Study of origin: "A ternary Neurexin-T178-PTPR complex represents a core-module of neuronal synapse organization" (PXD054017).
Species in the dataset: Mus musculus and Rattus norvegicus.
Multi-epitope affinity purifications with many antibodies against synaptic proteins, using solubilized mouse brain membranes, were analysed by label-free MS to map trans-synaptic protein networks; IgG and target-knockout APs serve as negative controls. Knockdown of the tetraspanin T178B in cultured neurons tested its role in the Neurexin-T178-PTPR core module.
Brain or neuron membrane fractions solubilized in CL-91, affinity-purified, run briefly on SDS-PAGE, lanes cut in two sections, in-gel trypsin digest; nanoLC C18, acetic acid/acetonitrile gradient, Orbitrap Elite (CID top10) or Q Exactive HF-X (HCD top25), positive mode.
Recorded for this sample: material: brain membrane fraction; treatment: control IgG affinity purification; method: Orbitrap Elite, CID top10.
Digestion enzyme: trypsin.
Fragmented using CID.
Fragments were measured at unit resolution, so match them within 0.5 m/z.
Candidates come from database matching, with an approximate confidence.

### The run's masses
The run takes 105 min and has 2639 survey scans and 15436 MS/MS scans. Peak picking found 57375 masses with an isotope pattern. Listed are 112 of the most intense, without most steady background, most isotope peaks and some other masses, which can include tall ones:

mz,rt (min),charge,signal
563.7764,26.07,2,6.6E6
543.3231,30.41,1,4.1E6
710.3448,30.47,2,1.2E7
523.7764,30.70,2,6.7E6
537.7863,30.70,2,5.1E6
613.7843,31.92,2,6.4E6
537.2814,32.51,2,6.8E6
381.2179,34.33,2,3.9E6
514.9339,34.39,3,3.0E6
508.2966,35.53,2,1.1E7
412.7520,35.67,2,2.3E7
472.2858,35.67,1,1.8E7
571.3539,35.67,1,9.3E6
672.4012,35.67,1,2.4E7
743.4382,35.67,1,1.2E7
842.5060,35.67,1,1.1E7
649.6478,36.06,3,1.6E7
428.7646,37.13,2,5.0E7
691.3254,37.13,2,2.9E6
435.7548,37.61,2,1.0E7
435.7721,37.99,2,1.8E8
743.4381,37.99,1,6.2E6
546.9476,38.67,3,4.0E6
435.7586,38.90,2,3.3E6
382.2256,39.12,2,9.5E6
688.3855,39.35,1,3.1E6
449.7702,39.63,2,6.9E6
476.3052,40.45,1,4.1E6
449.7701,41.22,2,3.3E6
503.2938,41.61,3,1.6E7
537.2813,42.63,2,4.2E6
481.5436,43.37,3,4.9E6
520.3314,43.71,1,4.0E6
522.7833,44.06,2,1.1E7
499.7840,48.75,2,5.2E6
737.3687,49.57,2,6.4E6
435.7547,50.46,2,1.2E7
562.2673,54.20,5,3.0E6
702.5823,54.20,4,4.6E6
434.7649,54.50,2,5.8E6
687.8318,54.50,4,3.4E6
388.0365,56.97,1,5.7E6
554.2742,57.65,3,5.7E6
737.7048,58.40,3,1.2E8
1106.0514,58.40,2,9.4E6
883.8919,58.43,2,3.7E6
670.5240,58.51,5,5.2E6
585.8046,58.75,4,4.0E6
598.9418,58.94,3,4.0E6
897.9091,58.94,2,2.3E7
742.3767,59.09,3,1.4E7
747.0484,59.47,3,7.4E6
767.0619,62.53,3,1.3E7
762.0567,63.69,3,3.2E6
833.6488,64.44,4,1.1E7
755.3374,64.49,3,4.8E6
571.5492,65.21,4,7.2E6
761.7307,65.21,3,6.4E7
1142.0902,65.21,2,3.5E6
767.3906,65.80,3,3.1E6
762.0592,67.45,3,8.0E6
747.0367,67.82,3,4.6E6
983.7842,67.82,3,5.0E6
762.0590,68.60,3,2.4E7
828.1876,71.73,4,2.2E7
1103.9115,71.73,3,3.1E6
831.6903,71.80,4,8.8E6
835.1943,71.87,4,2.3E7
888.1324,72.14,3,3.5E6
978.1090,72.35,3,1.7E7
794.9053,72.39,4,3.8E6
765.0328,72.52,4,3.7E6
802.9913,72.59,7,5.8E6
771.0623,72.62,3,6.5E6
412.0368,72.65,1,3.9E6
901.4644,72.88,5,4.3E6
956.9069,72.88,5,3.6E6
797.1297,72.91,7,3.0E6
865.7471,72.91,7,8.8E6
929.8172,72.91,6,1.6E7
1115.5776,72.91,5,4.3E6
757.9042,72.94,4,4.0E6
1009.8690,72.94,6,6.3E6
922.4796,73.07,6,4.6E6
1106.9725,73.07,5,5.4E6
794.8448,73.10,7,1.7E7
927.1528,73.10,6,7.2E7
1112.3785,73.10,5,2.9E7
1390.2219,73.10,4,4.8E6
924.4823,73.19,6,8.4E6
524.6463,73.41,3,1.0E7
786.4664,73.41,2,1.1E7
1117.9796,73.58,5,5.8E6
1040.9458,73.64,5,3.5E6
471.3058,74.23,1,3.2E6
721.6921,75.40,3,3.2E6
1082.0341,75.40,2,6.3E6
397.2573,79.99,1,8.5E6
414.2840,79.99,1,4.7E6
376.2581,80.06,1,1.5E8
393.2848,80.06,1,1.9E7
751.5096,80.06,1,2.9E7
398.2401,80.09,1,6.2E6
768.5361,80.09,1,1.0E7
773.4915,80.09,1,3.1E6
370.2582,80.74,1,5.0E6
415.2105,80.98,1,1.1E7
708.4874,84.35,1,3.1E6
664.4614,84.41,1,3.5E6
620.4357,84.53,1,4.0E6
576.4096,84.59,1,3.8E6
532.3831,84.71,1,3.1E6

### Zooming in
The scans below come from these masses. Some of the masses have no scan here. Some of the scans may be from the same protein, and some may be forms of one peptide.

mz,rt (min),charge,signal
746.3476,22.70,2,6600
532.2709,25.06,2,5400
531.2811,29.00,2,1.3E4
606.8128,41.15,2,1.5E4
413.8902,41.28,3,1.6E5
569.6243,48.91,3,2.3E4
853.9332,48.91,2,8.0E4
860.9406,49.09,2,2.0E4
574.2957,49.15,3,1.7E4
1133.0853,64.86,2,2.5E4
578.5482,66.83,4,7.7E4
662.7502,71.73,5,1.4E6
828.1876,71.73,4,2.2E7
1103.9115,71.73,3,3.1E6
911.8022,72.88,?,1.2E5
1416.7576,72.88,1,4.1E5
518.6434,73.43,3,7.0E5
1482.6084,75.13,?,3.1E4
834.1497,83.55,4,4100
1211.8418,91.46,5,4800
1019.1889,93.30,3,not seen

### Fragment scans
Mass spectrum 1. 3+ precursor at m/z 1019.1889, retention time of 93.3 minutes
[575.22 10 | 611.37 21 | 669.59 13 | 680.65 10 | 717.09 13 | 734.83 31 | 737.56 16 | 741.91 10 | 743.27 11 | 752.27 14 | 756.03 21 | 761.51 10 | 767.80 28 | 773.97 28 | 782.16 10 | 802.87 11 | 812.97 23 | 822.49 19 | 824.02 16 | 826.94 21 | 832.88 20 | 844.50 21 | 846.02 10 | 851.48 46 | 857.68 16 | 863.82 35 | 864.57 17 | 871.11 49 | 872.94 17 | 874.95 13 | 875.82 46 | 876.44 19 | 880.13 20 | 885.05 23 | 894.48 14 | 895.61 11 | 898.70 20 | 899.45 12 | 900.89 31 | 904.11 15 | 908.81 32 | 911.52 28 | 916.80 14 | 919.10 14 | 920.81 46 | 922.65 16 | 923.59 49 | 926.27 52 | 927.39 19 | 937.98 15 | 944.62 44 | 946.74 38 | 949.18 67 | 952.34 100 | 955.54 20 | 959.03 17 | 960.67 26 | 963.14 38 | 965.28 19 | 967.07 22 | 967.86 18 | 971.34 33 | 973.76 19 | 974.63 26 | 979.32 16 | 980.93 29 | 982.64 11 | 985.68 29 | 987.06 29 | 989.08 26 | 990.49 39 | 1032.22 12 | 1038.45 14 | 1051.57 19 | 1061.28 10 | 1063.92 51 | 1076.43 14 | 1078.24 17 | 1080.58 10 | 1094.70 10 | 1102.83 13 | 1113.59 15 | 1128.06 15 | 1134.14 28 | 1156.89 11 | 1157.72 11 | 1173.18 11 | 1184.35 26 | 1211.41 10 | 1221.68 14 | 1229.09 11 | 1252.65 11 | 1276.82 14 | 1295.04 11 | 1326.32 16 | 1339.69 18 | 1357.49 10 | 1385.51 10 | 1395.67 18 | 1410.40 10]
Assignments: no assignments
Ranking: unknown

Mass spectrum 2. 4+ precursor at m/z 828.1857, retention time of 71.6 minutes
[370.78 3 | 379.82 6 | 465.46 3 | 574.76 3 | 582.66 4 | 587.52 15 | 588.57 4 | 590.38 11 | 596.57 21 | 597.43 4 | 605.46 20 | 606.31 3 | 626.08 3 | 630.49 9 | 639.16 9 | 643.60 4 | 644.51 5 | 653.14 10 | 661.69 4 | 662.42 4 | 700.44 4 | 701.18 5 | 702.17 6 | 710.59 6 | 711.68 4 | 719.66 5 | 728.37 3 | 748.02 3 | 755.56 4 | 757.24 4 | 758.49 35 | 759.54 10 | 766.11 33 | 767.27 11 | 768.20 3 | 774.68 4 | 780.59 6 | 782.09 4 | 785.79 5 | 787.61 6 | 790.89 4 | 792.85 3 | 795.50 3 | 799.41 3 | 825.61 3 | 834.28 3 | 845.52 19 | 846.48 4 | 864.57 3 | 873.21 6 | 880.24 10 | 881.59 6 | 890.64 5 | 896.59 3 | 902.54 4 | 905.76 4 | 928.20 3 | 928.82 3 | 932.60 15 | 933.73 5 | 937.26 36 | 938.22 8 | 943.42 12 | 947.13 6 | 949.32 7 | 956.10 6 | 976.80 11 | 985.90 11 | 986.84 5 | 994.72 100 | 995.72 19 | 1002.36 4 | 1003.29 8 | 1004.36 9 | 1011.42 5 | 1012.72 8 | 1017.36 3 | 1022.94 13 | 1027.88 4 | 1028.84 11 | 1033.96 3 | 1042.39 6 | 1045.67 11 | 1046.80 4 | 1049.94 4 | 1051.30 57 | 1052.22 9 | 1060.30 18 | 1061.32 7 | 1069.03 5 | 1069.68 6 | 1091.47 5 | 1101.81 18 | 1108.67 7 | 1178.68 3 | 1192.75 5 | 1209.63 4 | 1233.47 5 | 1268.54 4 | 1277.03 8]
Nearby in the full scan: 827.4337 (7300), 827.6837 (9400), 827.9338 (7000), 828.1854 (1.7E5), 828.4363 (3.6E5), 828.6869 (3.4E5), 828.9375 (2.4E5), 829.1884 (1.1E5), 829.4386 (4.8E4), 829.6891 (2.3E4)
Assignments:
mz,ion
590.38,y5
758.49,y7
845.52,y8
932.60,y9
1045.67,y10
587.52,y11++
766.11,y14++
880.24,y16++
937.26,y17++
994.72,y18++
1051.30,y19++
1101.81,y20++
1028.84,y28+++
1108.67,b10
1209.63,b11
605.46,b11++
1012.72,b18++
1060.30,b19-H2O++ or y29-H2O+++
759.54,y7 isotope
846.48,y8 isotope
933.73,y9 isotope
1046.80,y10 isotope
Ranking:
- IITHPNFNGNTLDNDIMLIKLSSPATLNSR 0.99

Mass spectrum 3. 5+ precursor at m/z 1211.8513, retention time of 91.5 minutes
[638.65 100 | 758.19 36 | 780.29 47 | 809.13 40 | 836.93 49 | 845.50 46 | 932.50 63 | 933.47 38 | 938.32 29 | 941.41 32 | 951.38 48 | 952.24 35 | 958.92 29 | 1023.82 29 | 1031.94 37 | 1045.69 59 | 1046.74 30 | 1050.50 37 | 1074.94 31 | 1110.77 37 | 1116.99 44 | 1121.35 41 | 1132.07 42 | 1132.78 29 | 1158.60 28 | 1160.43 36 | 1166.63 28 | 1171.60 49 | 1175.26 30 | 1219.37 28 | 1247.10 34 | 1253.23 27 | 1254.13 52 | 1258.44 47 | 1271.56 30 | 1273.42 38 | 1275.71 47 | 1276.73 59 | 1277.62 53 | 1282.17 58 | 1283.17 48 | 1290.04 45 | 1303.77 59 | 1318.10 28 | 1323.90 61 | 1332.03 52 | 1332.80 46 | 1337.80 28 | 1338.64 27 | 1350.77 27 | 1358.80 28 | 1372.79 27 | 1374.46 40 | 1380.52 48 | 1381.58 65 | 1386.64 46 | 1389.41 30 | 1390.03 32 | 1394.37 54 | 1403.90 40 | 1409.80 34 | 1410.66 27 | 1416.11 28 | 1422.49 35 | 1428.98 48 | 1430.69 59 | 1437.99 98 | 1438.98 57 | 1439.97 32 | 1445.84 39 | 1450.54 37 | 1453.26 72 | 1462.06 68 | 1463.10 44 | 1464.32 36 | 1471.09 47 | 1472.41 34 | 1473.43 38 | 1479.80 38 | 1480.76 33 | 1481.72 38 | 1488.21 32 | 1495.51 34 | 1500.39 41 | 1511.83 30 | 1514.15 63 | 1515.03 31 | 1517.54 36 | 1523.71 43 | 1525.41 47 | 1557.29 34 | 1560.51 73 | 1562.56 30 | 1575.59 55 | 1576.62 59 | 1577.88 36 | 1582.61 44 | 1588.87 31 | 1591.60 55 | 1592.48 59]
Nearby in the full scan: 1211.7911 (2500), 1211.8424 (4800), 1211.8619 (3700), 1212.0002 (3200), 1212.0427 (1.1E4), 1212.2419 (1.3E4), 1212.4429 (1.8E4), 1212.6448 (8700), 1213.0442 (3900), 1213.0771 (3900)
Assignments: no assignments
Ranking: no reliable match

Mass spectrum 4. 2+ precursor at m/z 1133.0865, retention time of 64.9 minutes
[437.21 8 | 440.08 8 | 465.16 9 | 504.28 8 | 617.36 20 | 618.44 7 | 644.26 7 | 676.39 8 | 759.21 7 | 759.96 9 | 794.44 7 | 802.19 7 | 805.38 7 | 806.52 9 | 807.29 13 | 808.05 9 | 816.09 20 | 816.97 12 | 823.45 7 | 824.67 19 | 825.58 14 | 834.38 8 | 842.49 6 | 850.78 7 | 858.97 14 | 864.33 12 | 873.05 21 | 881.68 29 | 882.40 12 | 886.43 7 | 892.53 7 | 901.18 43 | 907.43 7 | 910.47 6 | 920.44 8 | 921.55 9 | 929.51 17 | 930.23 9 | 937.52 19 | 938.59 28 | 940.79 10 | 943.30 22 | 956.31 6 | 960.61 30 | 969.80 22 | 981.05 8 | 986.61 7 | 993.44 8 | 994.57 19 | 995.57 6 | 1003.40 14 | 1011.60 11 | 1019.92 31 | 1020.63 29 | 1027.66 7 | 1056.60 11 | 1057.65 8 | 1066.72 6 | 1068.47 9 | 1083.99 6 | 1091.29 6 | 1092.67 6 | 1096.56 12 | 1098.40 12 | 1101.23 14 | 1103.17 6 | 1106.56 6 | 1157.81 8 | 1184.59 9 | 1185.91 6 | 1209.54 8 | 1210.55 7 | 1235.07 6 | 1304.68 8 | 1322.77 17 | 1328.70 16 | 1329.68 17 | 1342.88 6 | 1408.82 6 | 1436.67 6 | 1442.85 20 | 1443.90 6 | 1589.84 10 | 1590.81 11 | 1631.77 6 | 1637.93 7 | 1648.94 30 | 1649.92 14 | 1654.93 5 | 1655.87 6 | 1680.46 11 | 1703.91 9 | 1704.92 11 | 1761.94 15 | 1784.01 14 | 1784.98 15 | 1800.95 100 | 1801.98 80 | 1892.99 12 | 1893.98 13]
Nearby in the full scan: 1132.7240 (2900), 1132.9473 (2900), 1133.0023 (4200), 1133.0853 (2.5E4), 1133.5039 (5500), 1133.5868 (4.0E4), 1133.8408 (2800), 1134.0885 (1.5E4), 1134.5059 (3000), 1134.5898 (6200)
Assignments:
mz,ion
504.28,y4
617.36,y5
1056.60,y9
1157.81,y10
1328.70,y12
1442.85,y13
1589.84,y14
1703.91,y15
1800.95,y16
901.18,y16++
969.80,y17++
1019.92,y18++
676.39,b6
823.45,b7
937.52,b8
994.57,b9
1209.54,b11
1322.77,b12
1648.94,b15
1761.94,b16
881.68,b16++
1892.99,b17
960.61,y17-H2O++
805.38,b7-H2O
806.52,b7-NH3
920.44,b8-NH3
1304.68,b12-H2O
1631.77,b15-NH3
618.44,y5 isotope
995.57,b9 isotope
1057.65,y9 isotope
1210.55,b11 isotope
1329.68,y12 isotope
1443.90,y13 isotope
1590.81,y14 isotope
1649.92,b15 isotope
1704.92,y15 isotope
1801.98,y16 isotope
1893.98,b17 isotope
Ranking:
- IITHPNFNGNTLDND(-h2o)IMLIK 0.45
- IITHPNFNGNTLD(-h2o)NDIMLIK 0.45
The doubt is over which residue is modified.

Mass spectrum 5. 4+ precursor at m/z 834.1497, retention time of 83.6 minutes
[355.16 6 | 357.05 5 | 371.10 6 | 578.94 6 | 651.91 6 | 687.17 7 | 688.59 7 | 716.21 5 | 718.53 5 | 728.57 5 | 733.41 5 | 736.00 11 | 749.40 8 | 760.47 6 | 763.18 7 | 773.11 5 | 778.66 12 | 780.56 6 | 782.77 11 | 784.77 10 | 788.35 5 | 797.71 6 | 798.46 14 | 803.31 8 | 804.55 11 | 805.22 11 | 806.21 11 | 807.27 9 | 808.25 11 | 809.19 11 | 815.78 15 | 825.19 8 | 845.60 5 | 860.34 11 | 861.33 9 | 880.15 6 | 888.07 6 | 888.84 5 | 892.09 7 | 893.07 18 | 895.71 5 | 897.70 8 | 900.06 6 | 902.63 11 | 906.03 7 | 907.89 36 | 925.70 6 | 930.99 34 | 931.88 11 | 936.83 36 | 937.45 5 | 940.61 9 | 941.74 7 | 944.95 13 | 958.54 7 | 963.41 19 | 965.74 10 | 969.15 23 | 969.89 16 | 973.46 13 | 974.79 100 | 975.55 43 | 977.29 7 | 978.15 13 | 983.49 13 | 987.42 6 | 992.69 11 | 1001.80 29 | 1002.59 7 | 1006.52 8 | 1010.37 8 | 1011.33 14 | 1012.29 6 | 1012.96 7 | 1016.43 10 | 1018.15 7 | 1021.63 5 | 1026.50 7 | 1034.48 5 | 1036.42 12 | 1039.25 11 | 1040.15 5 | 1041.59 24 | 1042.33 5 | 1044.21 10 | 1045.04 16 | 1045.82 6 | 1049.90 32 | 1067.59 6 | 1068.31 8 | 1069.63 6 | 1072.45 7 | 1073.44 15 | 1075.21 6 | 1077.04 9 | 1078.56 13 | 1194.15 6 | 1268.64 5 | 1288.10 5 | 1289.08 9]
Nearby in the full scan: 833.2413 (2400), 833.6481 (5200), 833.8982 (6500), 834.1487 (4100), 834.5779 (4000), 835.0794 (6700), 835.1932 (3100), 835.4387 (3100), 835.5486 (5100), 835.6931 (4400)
Assignments: no assignments
Ranking: no confident match

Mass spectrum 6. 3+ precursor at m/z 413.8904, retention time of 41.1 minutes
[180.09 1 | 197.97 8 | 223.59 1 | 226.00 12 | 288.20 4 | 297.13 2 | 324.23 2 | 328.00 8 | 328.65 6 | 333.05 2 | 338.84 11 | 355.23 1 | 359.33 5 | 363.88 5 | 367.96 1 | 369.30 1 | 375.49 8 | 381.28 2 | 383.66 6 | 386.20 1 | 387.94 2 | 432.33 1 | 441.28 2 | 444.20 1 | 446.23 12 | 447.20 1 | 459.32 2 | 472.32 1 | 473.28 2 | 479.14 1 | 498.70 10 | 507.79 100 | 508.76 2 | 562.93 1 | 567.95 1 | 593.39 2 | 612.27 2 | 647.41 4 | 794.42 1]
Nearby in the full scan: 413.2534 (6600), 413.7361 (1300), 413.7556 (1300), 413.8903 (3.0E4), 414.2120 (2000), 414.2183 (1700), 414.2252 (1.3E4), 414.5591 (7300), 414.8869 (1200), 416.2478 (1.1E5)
Assignments:
mz,ion
288.20,y2
359.33,y3
446.23,y4
593.39,y5
381.28,y7++
507.79,y9++
338.84,y9+++
226.00,b2
647.41,b6
498.70,y9-H2O++
197.97,a2
447.20,y4 isotope
Ranking:
- D(-h2o)QPRPAFSAIR 0.80

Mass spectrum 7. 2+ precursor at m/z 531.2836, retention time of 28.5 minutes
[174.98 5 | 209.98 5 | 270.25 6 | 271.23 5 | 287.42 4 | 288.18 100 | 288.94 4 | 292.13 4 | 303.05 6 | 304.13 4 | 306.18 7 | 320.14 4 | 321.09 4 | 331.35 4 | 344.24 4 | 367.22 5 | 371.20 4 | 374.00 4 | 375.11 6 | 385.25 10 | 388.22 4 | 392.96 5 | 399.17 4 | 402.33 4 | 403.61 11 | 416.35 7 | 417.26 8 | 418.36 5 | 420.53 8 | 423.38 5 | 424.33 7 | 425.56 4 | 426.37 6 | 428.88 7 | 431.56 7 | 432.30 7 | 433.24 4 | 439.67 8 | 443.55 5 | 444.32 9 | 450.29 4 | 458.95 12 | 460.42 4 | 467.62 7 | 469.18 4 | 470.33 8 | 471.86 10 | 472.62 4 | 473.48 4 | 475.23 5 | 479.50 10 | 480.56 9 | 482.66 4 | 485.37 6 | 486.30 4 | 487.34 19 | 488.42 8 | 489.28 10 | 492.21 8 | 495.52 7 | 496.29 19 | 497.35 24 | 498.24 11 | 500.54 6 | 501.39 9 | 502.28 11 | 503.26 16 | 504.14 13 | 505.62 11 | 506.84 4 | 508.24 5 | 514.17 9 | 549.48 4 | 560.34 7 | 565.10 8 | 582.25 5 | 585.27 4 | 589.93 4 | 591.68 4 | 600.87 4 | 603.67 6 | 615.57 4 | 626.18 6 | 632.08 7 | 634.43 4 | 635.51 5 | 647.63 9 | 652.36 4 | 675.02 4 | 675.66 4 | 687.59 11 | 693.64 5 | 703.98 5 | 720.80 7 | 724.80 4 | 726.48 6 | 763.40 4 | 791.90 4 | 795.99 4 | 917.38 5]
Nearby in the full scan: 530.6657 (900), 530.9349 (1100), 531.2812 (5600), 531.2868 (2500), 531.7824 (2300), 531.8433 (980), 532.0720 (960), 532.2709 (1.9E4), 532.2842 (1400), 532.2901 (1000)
Assignments: no assignments
Ranking: none found

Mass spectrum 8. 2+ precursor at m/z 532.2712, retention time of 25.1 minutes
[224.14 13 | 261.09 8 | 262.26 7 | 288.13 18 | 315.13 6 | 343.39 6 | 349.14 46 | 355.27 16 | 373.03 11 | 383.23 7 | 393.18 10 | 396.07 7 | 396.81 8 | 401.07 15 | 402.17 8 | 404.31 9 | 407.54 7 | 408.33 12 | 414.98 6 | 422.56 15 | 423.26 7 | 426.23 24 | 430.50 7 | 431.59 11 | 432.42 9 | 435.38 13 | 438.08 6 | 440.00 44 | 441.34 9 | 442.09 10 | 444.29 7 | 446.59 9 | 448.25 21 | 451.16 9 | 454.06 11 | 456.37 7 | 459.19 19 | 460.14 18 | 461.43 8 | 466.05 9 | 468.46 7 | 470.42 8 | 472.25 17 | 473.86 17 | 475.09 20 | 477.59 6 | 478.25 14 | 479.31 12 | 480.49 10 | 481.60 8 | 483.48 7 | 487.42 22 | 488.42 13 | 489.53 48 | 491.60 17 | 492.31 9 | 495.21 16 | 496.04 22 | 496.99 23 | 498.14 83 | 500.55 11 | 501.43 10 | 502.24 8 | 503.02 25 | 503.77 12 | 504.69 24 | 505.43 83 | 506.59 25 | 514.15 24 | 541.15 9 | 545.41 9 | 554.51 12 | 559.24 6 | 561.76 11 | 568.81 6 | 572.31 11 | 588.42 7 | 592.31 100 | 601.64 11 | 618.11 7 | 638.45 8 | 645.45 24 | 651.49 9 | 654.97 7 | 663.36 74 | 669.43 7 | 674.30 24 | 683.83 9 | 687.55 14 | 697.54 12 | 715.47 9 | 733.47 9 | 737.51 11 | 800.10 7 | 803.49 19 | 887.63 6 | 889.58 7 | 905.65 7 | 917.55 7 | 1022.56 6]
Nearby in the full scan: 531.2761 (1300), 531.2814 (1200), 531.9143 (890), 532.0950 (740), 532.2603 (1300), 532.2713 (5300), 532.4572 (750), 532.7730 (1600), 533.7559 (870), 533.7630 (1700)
Assignments:
mz,ion
349.14,y3
448.25,y4
505.43,y5
592.31,y6
663.36,y7
496.99,y10++
288.13,b3
401.07,b4
472.25,b5
559.24,b6
715.47,b8
889.58,b10
383.23,b4-H2O
506.59,y5 isotope
Ranking:
- AST(fo)LASGVSSR 0.50
- AS(fo)TLASGVSSR 0.25
- (fo)-ASTLASGVSSR 0.15
The doubt is over which residue is modified.

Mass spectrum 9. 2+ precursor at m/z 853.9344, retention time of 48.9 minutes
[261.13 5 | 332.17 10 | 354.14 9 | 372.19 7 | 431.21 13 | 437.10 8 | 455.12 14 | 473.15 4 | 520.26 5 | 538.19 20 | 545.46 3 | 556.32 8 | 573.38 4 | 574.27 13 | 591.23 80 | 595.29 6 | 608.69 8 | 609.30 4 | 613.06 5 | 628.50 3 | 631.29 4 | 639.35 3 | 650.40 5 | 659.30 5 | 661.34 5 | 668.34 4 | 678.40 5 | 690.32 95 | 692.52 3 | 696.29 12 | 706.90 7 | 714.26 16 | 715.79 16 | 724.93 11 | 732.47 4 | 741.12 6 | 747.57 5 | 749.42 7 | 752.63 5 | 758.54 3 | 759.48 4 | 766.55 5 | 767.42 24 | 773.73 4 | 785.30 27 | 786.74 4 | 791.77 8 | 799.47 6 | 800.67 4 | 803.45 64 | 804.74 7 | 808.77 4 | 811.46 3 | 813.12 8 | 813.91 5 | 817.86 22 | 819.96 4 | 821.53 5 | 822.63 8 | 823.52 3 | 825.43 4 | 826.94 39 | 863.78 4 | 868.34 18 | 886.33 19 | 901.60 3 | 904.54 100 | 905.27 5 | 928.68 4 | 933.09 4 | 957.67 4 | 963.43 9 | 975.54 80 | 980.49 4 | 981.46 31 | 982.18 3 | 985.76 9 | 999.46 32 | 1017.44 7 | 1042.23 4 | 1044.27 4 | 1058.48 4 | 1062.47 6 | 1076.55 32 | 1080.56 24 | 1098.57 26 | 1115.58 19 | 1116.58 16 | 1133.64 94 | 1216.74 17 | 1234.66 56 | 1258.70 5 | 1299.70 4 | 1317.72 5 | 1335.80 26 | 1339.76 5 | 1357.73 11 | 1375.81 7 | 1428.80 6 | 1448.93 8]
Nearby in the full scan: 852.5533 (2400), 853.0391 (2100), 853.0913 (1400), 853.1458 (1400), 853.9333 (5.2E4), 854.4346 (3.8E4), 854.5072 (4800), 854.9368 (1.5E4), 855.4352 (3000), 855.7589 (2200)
Assignments:
mz,ion
261.13,y2
332.17,y3
431.21,y4
591.23,y5
690.32,y6
803.45,y7
904.54,y8
975.54,y9
1076.55,y10
1133.64,y11
1234.66,y12
1335.80,y13
668.34,y13++
1448.93,y14
724.93,y14++
372.19,b3
473.15,b4
574.27,b5
631.29,b6
732.47,b7
1017.44,b10
1375.81,b13
573.38,y5-H2O
1115.58,y11-H2O
1216.74,y12-H2O
1317.72,y13-H2O
354.14,b3-H2O
455.12,b4-H2O
556.32,b5-H2O
714.26,b7-H2O
785.30,b8-H2O
999.46,b10-H2O
1098.57,b11-H2O
1258.70,b12-H2O
1357.73,b13-H2O
1428.80,b14-H2O
Ranking:
- EELTTGTATIVC(cam)VANK 0.99

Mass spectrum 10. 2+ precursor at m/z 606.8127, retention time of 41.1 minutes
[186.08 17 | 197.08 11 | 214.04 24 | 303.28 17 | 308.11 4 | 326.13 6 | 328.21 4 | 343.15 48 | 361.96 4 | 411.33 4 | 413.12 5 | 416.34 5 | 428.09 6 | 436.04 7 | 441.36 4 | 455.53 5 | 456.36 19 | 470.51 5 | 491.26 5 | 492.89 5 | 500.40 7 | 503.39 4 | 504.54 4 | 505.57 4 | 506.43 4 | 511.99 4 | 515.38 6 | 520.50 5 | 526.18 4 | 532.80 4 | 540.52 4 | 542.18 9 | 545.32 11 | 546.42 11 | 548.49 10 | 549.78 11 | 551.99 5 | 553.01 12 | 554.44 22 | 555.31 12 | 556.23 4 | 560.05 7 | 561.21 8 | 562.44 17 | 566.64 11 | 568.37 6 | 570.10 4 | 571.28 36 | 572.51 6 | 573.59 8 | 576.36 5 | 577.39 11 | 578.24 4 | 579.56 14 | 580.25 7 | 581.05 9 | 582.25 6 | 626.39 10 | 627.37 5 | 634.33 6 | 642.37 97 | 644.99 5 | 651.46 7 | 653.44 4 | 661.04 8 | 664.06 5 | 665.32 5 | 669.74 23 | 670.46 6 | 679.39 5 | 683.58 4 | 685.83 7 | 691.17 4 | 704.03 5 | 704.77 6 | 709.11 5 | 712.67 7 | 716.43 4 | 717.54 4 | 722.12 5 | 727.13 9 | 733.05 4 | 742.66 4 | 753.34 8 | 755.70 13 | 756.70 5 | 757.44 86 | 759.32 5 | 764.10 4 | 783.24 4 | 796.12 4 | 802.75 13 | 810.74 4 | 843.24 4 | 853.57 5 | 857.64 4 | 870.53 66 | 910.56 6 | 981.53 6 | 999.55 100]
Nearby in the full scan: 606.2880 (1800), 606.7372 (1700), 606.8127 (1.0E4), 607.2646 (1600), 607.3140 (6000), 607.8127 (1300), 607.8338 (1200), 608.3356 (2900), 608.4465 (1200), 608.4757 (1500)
Assignments:
mz,ion
303.28,y2
416.34,y3
545.32,y4
642.37,y5
757.44,y6
870.53,y7
999.55,y8
549.78,y9++
214.04,b2
343.15,b3
456.36,b4
571.28,b5
910.56,b8
981.53,y8-H2O
197.08,b2-NH3
326.13,b3-NH3
186.08,a2
Ranking:
- NVEIDPEIQR 0.99

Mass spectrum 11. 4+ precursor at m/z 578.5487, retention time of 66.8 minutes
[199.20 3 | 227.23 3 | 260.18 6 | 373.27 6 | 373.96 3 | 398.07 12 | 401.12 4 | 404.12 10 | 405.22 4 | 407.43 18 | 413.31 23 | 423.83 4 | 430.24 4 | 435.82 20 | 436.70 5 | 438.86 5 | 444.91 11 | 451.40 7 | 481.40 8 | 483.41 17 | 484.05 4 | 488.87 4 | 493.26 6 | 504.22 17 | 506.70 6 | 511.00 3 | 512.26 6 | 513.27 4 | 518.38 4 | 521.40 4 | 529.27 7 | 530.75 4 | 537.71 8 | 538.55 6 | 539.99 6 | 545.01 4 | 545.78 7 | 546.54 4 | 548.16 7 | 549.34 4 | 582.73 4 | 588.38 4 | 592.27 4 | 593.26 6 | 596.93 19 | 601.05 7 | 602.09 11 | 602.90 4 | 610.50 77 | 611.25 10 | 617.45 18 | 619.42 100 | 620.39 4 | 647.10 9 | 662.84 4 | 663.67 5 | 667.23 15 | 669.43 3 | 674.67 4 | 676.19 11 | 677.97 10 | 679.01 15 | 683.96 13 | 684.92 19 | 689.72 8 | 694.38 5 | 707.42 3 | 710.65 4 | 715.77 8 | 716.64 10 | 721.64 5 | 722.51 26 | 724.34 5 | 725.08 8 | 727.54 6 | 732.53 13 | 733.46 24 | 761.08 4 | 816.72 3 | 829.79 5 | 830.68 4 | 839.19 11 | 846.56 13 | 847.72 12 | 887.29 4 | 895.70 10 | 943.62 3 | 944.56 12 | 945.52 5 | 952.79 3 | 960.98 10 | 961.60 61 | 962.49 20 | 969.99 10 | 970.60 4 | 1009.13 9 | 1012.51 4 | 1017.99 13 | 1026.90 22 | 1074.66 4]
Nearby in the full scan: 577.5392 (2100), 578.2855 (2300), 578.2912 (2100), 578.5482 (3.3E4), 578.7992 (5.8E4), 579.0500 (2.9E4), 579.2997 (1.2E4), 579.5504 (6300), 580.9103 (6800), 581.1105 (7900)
Assignments:
mz,ion
260.18,y2
373.27,y3
617.45,y5
732.53,y6
846.56,y7
961.60,y8
1074.66,y9
588.38,y10++
227.23,b2
493.26,b4
483.41,b8++
619.42,b11++
676.19,b12++
969.99,b17++
1026.90,b18++
944.56,y8-NH3
610.50,b11-H2O++
839.19,b15-H2O++
895.70,b16-H2O++
960.98,b17-H2O++
733.46,b13++ or y19+++
945.52,y8-NH3 isotope
962.49,y8 isotope
Ranking:
- IIT(fo)HPNFNGNTLDNDIMLIK 0.45
- (fo)-IITHPNFNGNTLDNDIMLIK 0.30
The doubt is over which residue is modified.

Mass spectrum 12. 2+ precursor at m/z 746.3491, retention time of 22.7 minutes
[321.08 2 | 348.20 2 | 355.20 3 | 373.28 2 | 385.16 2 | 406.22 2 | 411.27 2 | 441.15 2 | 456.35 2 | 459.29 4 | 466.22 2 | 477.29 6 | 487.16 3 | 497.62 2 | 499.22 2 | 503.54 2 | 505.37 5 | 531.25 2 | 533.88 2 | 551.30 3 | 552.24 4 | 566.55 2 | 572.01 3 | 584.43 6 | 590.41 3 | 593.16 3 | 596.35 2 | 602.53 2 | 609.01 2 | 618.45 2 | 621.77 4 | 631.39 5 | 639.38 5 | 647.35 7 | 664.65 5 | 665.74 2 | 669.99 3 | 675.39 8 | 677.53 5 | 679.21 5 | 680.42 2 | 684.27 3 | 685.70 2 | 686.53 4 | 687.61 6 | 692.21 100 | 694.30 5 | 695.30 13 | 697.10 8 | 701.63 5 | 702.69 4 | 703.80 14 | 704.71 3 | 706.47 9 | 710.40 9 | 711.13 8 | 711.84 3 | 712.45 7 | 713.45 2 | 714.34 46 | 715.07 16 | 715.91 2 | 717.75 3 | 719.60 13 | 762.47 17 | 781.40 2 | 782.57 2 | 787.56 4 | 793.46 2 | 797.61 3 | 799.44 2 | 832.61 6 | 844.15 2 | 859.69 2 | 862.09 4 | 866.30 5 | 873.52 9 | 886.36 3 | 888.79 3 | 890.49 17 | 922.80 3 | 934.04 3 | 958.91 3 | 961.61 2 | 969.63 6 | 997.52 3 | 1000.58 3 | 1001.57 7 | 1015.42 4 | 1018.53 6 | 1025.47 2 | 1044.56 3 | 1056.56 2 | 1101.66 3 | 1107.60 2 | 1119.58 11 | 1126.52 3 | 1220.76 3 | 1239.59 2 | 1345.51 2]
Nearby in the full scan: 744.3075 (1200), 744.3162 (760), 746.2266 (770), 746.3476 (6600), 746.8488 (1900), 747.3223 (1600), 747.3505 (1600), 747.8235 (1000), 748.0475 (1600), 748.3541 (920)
Assignments:
mz,ion
348.20,y3
477.29,y4
590.41,y5
647.35,y6
762.47,y7
890.49,y8
1018.53,y9
1119.58,y10
697.10,y13++
373.28,b4
1015.42,b10
459.29,y4-H2O
873.52,y8-NH3
1000.58,y9-H2O
1001.57,y9-NH3
1101.66,y10-H2O
355.20,b4-H2O
712.45,b7-H2O
997.52,b10-H2O
1126.52,b11-H2O
Ranking:
- VDGTTQQS(fo)GIENSK 0.75

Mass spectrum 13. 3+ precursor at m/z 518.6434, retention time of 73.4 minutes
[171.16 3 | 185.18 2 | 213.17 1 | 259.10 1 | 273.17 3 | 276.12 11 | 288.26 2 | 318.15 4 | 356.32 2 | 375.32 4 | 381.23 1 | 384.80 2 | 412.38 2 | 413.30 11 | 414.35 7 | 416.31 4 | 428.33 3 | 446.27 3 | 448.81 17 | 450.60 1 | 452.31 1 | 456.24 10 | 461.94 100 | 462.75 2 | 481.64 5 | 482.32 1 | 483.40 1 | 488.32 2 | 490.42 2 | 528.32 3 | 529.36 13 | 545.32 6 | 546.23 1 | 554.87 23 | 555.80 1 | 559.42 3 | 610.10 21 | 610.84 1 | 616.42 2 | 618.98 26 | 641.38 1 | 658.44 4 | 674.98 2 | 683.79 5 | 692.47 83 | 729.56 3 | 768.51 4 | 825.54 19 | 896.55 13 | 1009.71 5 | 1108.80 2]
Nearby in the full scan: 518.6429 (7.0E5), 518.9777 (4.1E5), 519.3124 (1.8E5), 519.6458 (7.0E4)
Assignments:
mz,ion
288.26,y2
416.31,y3
529.36,y4
825.54,y8
896.55,y9
448.81,y9++
1009.71,y10
554.87,y11++
618.98,y12++
692.47,y13++
171.16,b2
318.15,b3
446.27,b4
545.32,b5
273.17,b5++
658.44,b6
729.56,b7
610.10,y12-H2O++
428.33,b4-H2O
528.32,b5-NH3
413.30,y8++ or b9-H2O++
546.23,b5 isotope
Ranking:
- GLFQVLAGGT(-h2o)VLQLR 0.80

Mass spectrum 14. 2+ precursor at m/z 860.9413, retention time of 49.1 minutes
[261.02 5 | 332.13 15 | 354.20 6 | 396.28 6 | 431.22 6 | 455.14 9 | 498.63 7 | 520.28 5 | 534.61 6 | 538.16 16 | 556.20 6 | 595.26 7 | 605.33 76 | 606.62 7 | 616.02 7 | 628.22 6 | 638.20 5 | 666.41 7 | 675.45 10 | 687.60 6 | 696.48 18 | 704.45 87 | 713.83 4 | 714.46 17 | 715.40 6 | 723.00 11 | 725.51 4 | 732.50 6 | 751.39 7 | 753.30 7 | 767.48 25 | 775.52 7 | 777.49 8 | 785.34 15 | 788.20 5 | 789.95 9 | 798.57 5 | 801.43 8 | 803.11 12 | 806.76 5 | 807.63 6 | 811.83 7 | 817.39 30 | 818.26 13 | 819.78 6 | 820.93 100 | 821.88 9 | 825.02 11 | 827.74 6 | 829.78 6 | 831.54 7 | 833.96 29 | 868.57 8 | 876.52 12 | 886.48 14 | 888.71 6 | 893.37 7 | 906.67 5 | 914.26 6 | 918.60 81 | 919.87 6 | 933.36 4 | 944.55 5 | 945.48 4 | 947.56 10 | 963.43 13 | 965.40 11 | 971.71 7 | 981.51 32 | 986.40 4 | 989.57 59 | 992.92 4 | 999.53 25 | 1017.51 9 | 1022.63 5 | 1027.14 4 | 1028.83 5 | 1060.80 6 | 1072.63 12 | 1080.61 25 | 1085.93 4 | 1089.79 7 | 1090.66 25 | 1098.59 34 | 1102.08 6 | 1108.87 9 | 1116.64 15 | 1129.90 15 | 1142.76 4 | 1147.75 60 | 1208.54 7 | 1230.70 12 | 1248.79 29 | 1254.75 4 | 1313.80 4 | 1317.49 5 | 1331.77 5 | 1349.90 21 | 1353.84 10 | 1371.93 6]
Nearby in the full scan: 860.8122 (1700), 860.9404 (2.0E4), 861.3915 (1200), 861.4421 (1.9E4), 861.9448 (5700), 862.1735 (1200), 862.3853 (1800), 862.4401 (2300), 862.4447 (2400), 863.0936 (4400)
Compared with scan 9, this peptide measures about 14.01 Da heavier. The peaks in common include that scan's b10, y3 and y4. Shifted by that mass: scan 9's y5 to 605.33, y6 to 704.45, y7 to 817.39, y8 to 918.60, y9 to 989.57.
Assignments:
mz,ion
332.13,y3
431.22,y4
605.33,y5
704.45,y6
817.39,y7
918.60,y8
989.57,y9
1090.66,y10
1147.75,y11
1248.79,y12
1349.90,y13
675.45,y13++
1017.51,b10
1116.64,b11
1072.63,y10-H2O
1230.70,y12-H2O
1331.77,y13-H2O
723.00,y14-H2O++
354.20,b3-H2O
455.14,b4-H2O
714.46,b7-H2O
785.34,b8-H2O
886.48,b9-H2O
999.53,b10-H2O
1098.59,b11-H2O
876.52,a9
818.26,y7 isotope
Ranking:
- EELTTGTATIVC(pam)VANK 0.90

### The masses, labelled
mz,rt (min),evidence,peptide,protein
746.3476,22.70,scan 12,VDGTTQQS(fo)GIENSK (uncertain),-
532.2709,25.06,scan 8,AST(fo)LASGVSSR (site uncertain),-
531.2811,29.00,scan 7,not assigned,-
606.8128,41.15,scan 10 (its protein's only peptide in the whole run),NVEIDPEIQR,"Krt79 (or a close relative), a contaminant (rests on one peptide)"
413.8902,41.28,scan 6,D(-h2o)QPRPAFSAIR (uncertain),"C1qa, if the peptide is right"
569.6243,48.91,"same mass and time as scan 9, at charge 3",EELTTGTATIVC(cam)VANK,-
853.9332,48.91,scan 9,EELTTGTATIVC(cam)VANK,-
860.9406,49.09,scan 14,EELTTGTATIVC(pam)VANK,-
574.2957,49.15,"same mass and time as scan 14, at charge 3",EELTTGTATIVC(pam)VANK,-
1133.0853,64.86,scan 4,IITHPNFNGNTLDND(-h2o)IMLIK (site uncertain),"Trypsin (P00761) of Sus scrofa, a contaminant"
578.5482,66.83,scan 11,IIT(fo)HPNFNGNTLDNDIMLIK (only a guess),"Trypsin (P00761) of Sus scrofa, a contaminant, if the peptide is right"
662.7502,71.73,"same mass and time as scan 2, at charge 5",IITHPNFNGNTLDNDIMLIKLSSPATLNSR,"Trypsin (P00761) of Sus scrofa, a contaminant"
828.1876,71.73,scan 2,IITHPNFNGNTLDNDIMLIKLSSPATLNSR,"Trypsin (P00761) of Sus scrofa, a contaminant"
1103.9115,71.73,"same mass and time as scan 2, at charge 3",IITHPNFNGNTLDNDIMLIKLSSPATLNSR,"Trypsin (P00761) of Sus scrofa, a contaminant"
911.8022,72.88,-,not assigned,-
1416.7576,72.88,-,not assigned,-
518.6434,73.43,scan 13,GLFQVLAGGT(-h2o)VLQLR (uncertain),"C1qa, if the peptide is right"
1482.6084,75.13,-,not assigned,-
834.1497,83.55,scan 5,not assigned,-
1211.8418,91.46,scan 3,not assigned,-
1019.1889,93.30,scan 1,not assigned,-

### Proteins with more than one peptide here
- Scans 2 and 4: 2 peptides of Trypsin (P00761, Sus scrofa), a common contaminant. These scans cover residues 78-107 of its 231 residues. Scan 11 may belong here too.